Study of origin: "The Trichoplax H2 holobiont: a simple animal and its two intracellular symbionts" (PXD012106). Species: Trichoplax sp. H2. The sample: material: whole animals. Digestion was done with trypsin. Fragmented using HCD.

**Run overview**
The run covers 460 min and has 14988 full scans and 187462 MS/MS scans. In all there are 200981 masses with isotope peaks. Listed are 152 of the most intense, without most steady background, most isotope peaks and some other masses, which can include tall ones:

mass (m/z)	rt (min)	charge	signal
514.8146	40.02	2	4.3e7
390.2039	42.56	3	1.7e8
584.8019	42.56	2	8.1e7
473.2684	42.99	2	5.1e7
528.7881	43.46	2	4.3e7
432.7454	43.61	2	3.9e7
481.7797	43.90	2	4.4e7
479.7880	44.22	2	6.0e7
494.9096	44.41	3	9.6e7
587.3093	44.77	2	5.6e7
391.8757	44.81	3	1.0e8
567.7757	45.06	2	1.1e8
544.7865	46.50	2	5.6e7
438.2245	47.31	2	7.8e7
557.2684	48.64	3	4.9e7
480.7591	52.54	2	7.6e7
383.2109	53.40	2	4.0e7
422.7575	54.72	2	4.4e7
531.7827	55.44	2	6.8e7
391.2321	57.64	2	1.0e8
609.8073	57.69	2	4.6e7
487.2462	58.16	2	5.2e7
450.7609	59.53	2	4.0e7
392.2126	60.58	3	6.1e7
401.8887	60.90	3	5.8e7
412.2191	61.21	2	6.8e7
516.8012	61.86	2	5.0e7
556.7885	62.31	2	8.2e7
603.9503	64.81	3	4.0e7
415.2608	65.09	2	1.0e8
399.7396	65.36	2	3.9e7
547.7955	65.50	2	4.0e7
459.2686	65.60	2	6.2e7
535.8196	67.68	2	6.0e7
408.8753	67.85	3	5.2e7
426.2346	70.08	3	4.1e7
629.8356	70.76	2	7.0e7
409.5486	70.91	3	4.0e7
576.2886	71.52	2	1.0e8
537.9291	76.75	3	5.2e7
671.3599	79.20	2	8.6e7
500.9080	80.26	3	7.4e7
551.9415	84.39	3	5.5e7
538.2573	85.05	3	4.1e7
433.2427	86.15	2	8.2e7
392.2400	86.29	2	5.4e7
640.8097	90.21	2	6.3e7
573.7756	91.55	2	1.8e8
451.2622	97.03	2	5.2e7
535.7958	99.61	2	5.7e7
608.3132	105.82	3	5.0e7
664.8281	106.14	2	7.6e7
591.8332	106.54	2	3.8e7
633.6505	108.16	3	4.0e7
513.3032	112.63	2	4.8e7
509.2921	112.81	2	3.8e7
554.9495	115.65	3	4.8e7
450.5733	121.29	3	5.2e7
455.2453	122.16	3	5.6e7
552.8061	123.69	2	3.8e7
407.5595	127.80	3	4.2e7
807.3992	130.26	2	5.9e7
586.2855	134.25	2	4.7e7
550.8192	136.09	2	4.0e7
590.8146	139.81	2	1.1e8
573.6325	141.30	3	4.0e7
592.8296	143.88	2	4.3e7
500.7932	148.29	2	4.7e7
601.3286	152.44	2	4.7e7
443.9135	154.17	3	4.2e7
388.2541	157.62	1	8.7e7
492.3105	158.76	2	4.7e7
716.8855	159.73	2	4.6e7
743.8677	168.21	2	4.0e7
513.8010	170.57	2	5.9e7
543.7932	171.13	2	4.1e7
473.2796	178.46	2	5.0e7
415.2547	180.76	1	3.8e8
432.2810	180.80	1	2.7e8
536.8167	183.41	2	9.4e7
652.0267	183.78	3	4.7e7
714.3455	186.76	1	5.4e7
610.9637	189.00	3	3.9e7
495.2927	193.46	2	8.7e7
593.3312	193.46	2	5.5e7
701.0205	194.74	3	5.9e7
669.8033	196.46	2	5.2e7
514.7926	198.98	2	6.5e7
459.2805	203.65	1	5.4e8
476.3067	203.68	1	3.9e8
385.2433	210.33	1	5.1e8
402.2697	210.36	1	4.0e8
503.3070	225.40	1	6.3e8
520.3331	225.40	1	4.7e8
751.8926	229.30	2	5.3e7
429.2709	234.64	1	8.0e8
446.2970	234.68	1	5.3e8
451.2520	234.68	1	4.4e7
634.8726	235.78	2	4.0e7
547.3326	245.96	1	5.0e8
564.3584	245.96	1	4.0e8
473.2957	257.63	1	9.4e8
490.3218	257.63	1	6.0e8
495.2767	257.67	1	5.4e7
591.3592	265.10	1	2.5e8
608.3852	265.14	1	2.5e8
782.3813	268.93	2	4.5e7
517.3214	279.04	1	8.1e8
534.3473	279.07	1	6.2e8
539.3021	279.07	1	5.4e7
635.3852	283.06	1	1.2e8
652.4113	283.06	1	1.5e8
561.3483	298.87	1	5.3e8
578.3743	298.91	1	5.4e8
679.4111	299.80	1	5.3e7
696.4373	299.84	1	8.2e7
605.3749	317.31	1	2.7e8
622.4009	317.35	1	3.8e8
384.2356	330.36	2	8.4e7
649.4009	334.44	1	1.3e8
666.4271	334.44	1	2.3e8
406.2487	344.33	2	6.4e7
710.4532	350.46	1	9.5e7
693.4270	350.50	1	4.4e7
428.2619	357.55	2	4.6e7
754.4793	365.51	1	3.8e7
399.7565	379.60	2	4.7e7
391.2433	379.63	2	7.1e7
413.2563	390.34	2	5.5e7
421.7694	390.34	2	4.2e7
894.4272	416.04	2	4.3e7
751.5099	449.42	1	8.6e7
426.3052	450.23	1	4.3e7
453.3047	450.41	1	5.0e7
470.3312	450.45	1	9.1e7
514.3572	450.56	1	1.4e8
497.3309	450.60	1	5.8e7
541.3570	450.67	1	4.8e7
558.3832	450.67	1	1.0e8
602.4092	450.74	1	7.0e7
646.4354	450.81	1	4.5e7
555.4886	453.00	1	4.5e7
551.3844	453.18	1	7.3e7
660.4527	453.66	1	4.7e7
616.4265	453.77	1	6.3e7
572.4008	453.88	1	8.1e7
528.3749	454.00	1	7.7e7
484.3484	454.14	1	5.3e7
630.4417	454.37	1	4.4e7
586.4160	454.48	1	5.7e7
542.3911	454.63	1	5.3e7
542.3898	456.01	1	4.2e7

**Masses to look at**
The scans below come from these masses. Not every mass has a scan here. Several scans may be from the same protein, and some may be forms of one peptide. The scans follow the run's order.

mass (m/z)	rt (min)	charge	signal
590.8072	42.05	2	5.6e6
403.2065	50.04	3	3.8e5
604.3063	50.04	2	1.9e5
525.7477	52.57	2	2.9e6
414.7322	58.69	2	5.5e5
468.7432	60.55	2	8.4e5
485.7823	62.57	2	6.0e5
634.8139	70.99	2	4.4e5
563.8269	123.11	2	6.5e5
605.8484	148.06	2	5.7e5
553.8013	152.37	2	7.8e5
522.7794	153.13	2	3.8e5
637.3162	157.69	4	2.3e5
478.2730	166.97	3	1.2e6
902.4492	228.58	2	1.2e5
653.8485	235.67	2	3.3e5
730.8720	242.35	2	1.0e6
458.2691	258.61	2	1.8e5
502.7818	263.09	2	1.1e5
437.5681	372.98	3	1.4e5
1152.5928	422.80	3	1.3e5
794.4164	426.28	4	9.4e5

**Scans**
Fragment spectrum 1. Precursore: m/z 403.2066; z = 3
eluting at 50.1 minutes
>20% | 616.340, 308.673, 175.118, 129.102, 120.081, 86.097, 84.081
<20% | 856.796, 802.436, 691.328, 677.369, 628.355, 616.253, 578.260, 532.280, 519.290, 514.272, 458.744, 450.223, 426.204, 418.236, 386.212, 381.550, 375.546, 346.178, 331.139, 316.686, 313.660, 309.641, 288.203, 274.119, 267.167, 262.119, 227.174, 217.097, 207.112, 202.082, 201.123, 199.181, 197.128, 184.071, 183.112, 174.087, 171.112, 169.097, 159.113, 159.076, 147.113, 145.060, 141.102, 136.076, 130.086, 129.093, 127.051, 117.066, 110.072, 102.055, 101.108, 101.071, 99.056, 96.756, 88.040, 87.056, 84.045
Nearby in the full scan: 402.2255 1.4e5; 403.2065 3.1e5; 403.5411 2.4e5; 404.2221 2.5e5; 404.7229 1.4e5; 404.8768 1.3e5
Peptide call: GSFNSVPTKDR - near certain, 99%
Peaks accounted for:
120.081  immonium F
616.340  y5
84.081  immonium K-NH3
308.673  y5^2+
175.118  y1
117.066  a2
145.060  b2
458.744  y8^2+
519.290  y4
532.280  y9^2+
274.119  b3-H2O
87.056  immonium N
88.040  immonium D
802.436  y7
127.051  b2-H2O
101.108  immonium K
418.236  y3

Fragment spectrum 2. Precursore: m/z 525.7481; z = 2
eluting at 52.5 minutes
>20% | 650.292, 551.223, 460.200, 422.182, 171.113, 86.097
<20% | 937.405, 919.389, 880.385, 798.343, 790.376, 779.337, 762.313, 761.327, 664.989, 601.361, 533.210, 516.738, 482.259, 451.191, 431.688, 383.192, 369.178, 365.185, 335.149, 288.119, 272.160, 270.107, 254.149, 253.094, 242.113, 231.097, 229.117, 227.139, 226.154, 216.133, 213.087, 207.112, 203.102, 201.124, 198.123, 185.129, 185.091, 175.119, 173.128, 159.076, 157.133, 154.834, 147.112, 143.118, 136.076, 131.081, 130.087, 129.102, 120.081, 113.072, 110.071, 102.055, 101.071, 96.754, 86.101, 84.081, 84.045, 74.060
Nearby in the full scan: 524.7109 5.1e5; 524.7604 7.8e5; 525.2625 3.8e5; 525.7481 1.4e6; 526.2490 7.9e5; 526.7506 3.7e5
Peptide call: IGTEVESC[Carbamidomethyl]R - near certain, 99%
Peaks accounted for:
86.097  immonium L/I
650.292  y5
551.223  y4
171.113  b2
460.200  y8-H2O^2+
422.182  y3
937.405  y8
779.337  y6
231.097  int(TE)
213.087  int(TE-H2O)
74.060  immonium T
880.385  y7
84.045  immonium E-H2O
203.102  int(TE-CO)
175.119  y1
431.688  y7-H2O^2+
272.160  b3
919.389  y8-H2O
516.738  precursor-H2O^2+
201.124  int(EV-CO)
383.192  b4-H2O
143.118  a2
102.055  immonium E
229.117  int(EV)
288.119  int(GTE)
254.149  b3-H2O
270.107  int(GTE-H2O)
159.076  int(GT)
533.210  y4-H2O
335.149  y2
131.081  int(GT-CO)
482.259  b5-H2O
761.327  y6-H2O
762.313  y6-NH3

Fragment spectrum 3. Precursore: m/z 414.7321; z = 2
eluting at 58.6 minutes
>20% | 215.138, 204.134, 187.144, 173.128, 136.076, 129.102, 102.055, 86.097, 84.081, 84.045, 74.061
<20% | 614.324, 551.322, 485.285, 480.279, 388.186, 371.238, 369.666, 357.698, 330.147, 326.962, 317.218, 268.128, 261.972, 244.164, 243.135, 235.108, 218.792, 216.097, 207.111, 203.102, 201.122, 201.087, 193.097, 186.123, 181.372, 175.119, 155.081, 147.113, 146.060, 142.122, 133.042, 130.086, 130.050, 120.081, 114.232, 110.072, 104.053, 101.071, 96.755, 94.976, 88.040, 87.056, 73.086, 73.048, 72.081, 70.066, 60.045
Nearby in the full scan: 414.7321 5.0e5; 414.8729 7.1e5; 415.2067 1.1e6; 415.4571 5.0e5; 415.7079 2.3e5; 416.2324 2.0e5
Peptide call: TIENPVR - very likely, 90%
Peaks accounted for:
86.097  immonium L/I
187.144  a2
84.045  immonium E-H2O
74.061  a1
102.055  immonium E
215.138  b2
175.119  y1
614.324  y5
72.081  immonium V
371.238  y3
87.056  immonium N
70.066  immonium P
485.285  y4
73.086  immonium V isotope

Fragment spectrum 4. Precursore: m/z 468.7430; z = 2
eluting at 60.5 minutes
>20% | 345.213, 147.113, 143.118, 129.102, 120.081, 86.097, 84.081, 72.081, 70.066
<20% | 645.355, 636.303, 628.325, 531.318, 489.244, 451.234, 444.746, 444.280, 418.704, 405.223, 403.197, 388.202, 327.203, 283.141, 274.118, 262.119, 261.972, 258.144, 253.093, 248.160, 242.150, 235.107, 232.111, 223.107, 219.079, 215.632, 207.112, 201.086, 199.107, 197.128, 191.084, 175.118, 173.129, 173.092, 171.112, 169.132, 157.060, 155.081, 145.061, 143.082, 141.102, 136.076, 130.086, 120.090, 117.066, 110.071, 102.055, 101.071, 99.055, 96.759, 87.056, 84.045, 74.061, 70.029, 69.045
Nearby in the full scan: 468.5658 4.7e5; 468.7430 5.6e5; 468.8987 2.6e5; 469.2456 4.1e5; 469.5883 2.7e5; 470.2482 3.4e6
Relative to scan 1, the neutral mass is about 271.13 Da lighter. The peaks in common include that scan's b2. Moved by the same mass: scan 1's y3 to 147.113 (y1 here), y4 to 248.160 (y2 here), y5 to 345.213 (y3 here), y7 to 531.318 (y5 here).
Peptide call: GSFNSVPTK - near certain, 99%
Peaks accounted for:
120.081  immonium F
72.081  immonium V
345.213  y3
129.102  y1-H2O
70.066  immonium P
147.113  y1
84.081  immonium K-NH3
87.056  immonium N
645.355  y6
117.066  a2
130.086  y1-NH3
171.112  int(PT-CO)
207.112  int(SF-CO)
531.318  y5
145.061  b2
262.119  int(FN)
274.118  b3-H2O
248.160  y2
74.061  immonium T
199.107  int(PT)
444.280  y4
197.128  int(VP)
169.132  int(VP-CO)
388.202  y7-NH3^2+
327.203  y3-H2O
235.107  int(SF)
628.325  y6-NH3

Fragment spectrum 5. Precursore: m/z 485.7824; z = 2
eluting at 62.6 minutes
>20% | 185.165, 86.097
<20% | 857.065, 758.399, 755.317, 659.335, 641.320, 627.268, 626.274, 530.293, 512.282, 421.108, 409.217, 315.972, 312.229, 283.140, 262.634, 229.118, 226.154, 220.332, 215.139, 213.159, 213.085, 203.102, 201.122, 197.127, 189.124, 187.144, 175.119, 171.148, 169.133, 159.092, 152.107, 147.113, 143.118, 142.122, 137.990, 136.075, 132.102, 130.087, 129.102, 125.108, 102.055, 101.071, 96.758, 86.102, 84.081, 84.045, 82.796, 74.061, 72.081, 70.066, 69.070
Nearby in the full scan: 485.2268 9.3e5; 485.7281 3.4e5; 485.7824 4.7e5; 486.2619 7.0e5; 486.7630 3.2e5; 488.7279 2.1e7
Peptide call: IVVEPGQTK - near certain, 98%
Peaks accounted for:
86.097  immonium L/I
185.165  a2
530.293  y5
213.159  b2
72.081  immonium V
84.081  immonium K-NH3
129.102  y1-H2O
102.055  immonium E
70.066  immonium P
84.045  immonium E-H2O
758.399  y7
229.118  int(VE)
101.071  immonium Q
74.061  immonium T
659.335  y6
147.113  y1
641.320  y6-H2O
283.140  int(PGQ)
312.229  b3
512.282  y5-H2O
201.122  int(VE-CO)
130.087  y1-NH3

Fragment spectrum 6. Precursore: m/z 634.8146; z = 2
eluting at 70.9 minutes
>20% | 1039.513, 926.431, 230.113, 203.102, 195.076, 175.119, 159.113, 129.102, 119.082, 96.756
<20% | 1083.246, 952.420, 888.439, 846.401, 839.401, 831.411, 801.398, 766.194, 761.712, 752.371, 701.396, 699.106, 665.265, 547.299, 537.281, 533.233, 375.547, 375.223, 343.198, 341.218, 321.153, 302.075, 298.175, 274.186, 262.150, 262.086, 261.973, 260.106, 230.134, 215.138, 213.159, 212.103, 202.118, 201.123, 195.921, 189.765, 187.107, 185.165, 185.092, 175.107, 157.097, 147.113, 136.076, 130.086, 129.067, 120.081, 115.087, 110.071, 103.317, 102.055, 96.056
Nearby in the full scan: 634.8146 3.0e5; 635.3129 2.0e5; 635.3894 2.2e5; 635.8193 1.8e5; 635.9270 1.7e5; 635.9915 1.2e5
Peptide call: TQISSNTFQSR - near certain, 99%
Peaks accounted for:
230.113  b2
926.431  y8
1039.513  y9
175.119  y1
839.401  y7
343.198  b3
202.118  a2
212.103  b2-H2O
120.081  immonium F
537.281  y4
262.150  y2
752.371  y6

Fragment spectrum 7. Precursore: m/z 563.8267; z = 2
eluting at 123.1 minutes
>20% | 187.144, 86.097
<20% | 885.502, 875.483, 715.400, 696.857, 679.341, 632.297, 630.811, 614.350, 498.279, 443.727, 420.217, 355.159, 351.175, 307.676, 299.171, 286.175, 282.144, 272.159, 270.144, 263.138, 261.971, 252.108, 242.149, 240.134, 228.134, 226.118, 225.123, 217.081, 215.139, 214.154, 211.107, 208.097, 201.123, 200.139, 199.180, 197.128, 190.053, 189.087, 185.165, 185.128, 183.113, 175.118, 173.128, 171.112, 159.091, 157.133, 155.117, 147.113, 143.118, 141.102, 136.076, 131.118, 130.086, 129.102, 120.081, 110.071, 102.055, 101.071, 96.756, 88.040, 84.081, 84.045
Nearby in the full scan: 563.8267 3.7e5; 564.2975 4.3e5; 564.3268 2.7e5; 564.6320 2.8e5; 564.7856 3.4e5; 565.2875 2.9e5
Peptide call: IQGLTPEQIK - near certain, 99%
Peaks accounted for:
86.097  immonium L/I
187.144  int(LT-CO)
614.350  y5
885.502  y8
129.102  y1-H2O
242.149  b2
299.171  b3
101.071  immonium Q
84.081  immonium K-NH3
84.045  immonium E-H2O
215.139  int(LT)
147.113  y1
225.123  b2-NH3
715.400  y6
214.154  a2
355.159  int(PEQ)
102.055  immonium E
498.279  y9-H2O^2+
130.086  y1-NH3
197.128  int(LT-H2O)
143.118  int(GL-CO)
307.676  y5^2+
282.144  b3-NH3
171.112  int(GL)
272.159  int(GLT)

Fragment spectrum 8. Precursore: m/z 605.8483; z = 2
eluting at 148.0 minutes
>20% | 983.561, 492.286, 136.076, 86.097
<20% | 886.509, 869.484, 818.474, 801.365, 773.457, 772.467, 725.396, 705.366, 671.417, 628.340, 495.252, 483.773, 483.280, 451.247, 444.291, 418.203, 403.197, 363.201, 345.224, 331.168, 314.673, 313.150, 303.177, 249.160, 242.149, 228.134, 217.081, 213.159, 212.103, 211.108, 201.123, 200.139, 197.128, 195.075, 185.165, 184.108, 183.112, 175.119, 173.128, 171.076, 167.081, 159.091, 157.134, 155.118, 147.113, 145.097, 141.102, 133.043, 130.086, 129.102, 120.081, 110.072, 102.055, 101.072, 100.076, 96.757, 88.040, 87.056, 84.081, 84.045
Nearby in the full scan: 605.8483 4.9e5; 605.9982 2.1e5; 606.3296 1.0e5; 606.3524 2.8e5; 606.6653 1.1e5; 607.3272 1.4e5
Peptide call: LNPNTNLVGIR - near certain, 99%
Peaks accounted for:
86.097  immonium L/I
492.286  y9^2+
983.561  y9
228.134  b2
212.103  int(NP)
772.467  y7
175.119  y1
211.108  b2-NH3
483.773  y9-NH3^2+
185.165  int(LV-CO)
345.224  y3
444.291  y4
483.280  y9-H2O^2+
886.509  y8
213.159  int(LV)
200.139  a2
87.056  immonium N
184.108  int(NP-CO)
313.150  int(PNT)
671.417  y6
869.484  y8-NH3

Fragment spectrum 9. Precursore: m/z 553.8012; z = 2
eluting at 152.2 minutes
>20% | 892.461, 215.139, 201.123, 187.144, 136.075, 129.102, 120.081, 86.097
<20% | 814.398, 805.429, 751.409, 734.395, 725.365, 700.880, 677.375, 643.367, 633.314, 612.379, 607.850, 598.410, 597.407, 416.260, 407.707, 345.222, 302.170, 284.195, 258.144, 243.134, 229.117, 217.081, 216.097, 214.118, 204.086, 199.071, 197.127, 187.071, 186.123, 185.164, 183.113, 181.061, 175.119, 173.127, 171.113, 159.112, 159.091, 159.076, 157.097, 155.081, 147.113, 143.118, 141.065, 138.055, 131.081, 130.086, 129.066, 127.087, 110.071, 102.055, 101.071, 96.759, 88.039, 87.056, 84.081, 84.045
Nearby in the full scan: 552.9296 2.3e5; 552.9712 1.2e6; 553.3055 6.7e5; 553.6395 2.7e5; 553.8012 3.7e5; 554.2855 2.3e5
Peptide call: TLSAGNFAGLR - near certain, 99%
Peaks accounted for:
86.097  immonium L/I
187.144  a2
892.461  y9
215.139  b2
120.081  immonium F
201.123  int(LS)
143.118  int(GL-CO)
175.119  y1
171.113  int(GL)
734.395  y7
101.071  int(AG-CO)
805.429  y8
159.076  int(SA)
131.081  int(SA-CO)
416.260  y4
141.065  int(SA-H2O)
87.056  immonium N
173.127  int(LS-CO)
216.097  int(SAG)
129.066  int(AG)
197.127  b2-H2O
302.170  b3
183.113  int(LS-H2O)
345.222  y3
677.375  y6

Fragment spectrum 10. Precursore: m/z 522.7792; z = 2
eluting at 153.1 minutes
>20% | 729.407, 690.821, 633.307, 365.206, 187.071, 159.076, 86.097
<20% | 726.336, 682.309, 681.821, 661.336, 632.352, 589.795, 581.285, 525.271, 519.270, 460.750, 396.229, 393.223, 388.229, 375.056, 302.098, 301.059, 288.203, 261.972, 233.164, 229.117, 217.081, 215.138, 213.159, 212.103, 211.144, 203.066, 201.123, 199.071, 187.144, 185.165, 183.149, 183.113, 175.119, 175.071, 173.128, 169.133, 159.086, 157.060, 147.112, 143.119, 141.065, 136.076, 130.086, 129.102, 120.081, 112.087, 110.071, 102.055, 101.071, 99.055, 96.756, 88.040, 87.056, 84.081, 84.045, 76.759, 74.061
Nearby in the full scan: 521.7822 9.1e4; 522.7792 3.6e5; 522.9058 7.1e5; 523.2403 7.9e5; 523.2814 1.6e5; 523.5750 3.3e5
Peptide call: SDIPIMVNR - near certain, 99%
Peaks accounted for:
86.097  immonium L/I
729.407  y6
365.206  y6^2+
175.119  y1
519.270  y4
88.040  immonium D
632.352  y5
203.066  b2
175.071  a2
87.056  immonium N
388.229  y3
112.087  immonium R-NH3

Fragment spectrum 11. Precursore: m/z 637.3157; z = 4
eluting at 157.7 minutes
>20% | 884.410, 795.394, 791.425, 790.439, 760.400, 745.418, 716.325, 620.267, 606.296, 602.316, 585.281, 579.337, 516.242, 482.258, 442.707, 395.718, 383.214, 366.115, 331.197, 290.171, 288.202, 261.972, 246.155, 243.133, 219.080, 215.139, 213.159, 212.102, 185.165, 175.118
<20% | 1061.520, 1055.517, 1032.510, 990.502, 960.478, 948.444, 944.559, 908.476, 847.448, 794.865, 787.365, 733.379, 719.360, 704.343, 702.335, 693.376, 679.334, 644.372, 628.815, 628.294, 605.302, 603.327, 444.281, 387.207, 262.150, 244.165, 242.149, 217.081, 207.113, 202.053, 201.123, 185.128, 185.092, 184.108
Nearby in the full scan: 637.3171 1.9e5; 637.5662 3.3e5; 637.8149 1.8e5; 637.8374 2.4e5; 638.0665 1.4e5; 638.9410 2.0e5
Peptide call: GPSESAVTSSDRDIWPAPNPVAHR - very likely, 90%
Peaks accounted for:
579.337  y5
790.439  y7
175.118  y1
395.718  y7^2+
383.214  y3
290.171  y5^2+
693.376  y6
794.865  b15^2+
387.207  y7-NH3^2+
628.294  b7

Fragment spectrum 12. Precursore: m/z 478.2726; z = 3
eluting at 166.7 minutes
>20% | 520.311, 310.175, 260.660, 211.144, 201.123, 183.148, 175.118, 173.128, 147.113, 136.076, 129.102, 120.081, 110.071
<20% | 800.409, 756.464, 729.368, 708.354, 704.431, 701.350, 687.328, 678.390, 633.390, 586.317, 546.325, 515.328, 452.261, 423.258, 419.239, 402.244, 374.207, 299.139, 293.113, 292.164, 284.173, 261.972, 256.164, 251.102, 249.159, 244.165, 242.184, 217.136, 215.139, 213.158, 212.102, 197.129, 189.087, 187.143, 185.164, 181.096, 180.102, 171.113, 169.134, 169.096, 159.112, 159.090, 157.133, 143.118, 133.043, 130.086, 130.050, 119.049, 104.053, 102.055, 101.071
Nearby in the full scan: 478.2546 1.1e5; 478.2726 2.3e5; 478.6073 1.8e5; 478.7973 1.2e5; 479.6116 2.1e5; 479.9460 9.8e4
Peptide call: unknown

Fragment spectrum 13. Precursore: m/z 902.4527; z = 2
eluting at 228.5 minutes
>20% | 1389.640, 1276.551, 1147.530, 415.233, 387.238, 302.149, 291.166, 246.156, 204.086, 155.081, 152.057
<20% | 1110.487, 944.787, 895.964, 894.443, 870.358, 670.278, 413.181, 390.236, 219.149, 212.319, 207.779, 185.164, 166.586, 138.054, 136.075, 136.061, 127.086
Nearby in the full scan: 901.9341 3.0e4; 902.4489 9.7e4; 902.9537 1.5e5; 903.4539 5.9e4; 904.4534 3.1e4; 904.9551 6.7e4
Peptide call: GPFIIEPNSGC[Carbamidomethyl]IEVGSK - very likely, 90%
Peaks accounted for:
1147.530  y11
302.149  b3
387.238  a4
415.233  b4
155.081  b2
291.166  y3
390.236  y4
127.086  a2

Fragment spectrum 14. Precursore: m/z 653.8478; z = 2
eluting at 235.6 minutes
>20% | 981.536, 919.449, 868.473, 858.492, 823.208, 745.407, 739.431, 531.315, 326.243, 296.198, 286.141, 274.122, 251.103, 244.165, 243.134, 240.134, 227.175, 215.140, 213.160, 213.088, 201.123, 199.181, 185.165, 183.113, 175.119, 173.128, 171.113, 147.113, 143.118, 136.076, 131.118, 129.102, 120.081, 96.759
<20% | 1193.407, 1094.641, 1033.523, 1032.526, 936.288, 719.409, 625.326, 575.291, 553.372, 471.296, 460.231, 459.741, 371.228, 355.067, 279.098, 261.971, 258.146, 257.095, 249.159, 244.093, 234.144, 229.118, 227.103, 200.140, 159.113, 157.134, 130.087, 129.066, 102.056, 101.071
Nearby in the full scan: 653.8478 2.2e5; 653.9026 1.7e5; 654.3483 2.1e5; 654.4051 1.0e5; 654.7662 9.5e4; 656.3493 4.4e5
Peptide call: GLDYIDVPSLSK - near certain, 99%
Peaks accounted for:
143.118  a2
531.315  y5
136.076  immonium Y
286.141  b3
129.102  y1-H2O
745.407  y7
147.113  y1
171.113  b2
858.492  y8
130.087  y1-NH3
258.146  a3
234.144  y2
Apparently also in the isolation window: LVLIEGEPIVPK, 2+, precursor 653.91. Ions: b2 213.160, y2 244.165, b3 326.243, y5 553.372, y7 739.431, y8 868.473, y10 1094.641

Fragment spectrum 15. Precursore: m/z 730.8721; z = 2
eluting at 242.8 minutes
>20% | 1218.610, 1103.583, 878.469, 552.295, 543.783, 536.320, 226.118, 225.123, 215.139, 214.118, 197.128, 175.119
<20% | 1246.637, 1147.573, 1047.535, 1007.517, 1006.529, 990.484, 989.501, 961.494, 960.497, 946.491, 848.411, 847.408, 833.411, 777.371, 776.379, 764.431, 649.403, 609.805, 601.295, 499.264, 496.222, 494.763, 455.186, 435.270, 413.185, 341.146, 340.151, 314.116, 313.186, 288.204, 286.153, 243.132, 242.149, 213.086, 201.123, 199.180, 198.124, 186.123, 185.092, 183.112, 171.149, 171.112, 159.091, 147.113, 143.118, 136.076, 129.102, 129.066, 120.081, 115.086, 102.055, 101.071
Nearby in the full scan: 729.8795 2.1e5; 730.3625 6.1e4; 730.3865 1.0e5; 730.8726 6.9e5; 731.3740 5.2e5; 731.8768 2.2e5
Peptide call: not identified

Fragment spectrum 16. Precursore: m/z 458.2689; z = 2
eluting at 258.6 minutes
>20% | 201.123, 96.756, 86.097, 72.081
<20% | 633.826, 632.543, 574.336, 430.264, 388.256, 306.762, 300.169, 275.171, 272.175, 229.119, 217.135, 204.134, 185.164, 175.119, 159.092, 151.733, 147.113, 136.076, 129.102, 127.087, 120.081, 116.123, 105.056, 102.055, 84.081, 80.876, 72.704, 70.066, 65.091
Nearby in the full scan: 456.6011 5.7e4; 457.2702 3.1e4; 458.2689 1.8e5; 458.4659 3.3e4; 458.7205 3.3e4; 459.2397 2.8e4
Peptide call: DLLWLAGK - very likely, 95%
Peaks accounted for:
86.097  immonium L/I
201.123  a2
272.175  int(LW-CO)
147.113  y1
84.081  immonium K-NH3
229.119  b2
129.102  y1-H2O
159.092  immonium W
300.169  int(LW)
574.336  y5
388.256  y4
275.171  y3
204.134  y2

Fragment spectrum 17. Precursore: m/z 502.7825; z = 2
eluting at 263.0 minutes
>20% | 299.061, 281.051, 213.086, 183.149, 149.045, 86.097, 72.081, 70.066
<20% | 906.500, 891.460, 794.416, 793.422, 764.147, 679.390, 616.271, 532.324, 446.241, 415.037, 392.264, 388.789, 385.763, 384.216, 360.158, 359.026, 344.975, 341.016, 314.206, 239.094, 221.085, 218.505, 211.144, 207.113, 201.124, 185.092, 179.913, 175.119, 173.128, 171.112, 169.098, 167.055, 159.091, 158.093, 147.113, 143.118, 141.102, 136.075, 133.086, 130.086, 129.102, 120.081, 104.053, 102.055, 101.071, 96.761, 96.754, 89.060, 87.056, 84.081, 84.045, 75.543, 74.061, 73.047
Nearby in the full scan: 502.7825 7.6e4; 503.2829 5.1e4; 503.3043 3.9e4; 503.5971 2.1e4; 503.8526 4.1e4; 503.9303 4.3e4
Peptide call: IPDFPFIR - near certain, 98%
Peaks accounted for:
70.066  immonium P
86.097  immonium L/I
183.149  a2
213.086  int(PD)
532.324  y4
120.081  immonium F
679.390  y5
175.119  y1
446.241  y7^2+
794.416  y6
211.144  b2
891.460  y7
360.158  int(PDF)
158.093  y1-NH3
185.092  int(PD-CO)

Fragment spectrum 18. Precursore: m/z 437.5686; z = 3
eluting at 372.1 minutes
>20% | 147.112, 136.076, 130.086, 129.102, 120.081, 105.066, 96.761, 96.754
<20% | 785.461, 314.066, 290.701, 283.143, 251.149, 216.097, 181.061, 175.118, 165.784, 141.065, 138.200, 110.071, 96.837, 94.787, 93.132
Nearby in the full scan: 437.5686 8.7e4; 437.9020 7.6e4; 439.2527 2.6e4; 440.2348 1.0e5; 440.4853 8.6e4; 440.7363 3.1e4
Peptide call: unassigned

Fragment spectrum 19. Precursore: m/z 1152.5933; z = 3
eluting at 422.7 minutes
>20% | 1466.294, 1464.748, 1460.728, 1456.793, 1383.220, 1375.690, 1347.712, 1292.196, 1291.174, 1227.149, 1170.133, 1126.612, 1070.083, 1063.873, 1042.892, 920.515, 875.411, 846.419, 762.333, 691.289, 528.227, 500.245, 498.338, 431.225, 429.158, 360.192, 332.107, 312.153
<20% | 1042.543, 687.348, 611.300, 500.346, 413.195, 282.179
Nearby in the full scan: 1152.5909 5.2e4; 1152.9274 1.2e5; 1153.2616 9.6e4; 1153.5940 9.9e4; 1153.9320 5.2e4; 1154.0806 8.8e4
Peptide call: SEDPVYALENSIAIDTTYYLENQLSKPLLR - toss-up, 60%
Peaks accounted for:
498.338  y4
1347.712  y23^2+
1464.748  y25^2+
1383.220  y24^2+
332.107  b3
691.289  b6
1291.174  y22^2+
360.192  int(PVY)
429.158  b4
875.411  b8
312.153  int(DPV)
762.333  b7
1456.793  y12-NH3
528.227  b5
431.225  int(PVYA)

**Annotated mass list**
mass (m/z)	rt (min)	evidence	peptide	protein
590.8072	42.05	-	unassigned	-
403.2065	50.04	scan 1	GSFNSVPTKDR	thiopurine S-methyltransferase (B3S8Z6)
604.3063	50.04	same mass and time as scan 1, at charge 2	GSFNSVPTKDR	thiopurine S-methyltransferase (B3S8Z6)
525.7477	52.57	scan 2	IGTEVESC[Carbamidomethyl]R	Transmembrane 9 superfamily member (B3RUA1)
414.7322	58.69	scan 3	TIENPVR	Transmembrane 9 superfamily member (B3RUA1)
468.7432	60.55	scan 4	GSFNSVPTK	thiopurine S-methyltransferase (B3S8Z6)
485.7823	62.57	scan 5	IVVEPGQTK	Uncharacterized protein (B3S6P8)
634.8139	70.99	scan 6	TQISSNTFQSR	DNA polymerase (B3RK60)
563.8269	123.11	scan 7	IQGLTPEQIK	KATNA1
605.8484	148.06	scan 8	LNPNTNLVGIR	Threonylcarbamoyl-AMP synthase (B3RY49)
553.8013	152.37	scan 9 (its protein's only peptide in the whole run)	TLSAGNFAGLR	LIM zinc-binding domain-containing protein (B3SAW7) (rests on one peptide)
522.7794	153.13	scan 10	SDIPIMVNR	Transmembrane 9 superfamily member (B3RUA1)
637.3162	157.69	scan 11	GPSESAVTSSDRDIWPAPNPVAHR	KATNA1
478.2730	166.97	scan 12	unassigned	-
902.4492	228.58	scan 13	GPFIIEPNSGC[Carbamidomethyl]IEVGSK	Uncharacterized protein (B3S6P8)
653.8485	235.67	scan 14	GLDYIDVPSLSK	Uncharacterized protein (B3S6P8)
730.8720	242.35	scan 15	unassigned	-
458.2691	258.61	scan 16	DLLWLAGK	thiopurine S-methyltransferase (B3S8Z6)
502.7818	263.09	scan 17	IPDFPFIR	Threonylcarbamoyl-AMP synthase (B3RY49)
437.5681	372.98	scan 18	unassigned	-
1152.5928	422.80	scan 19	SEDPVYALENSIAIDTTYYLENQLSKPLLR (uncertain)	DNA polymerase (B3RK60), if the peptide is right
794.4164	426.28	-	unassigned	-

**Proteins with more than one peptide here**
- Scans 1, 4 and 16: 3 peptides of thiopurine S-methyltransferase (TRIADDRAFT_60799, B3S8Z6, Trichoplax adhaerens). These scans cover residues 67-74 and 147-157 of its 266 residues.
- Scans 2, 3 and 10: 3 peptides of Transmembrane 9 superfamily member (TRIADDRAFT_23833, B3RUA1, Trichoplax adhaerens). These scans cover residues 37-54 and 494-500 of its 660 residues.
- Scans 5, 13 and 14: 3 peptides of Uncharacterized protein (TRIADDRAFT_30117, B3S6P8, Trichoplax adhaerens). These scans cover residues 3775-3791, 4576-4584 and 4679-4690 of its 5018 residues.
- Scans 7 and 11: 2 peptides of Katanin p60 ATPase-containing subunit A1 (KATNA1, B3RWI5, Trichoplax adhaerens). These scans cover residues 91-114 and 442-451 of its 496 residues.
- Scans 8 and 17: 2 peptides of Threonylcarbamoyl-AMP synthase (TRIADDRAFT_25776, B3RY49, Trichoplax adhaerens). These scans cover residues 101-119 of its 219 residues.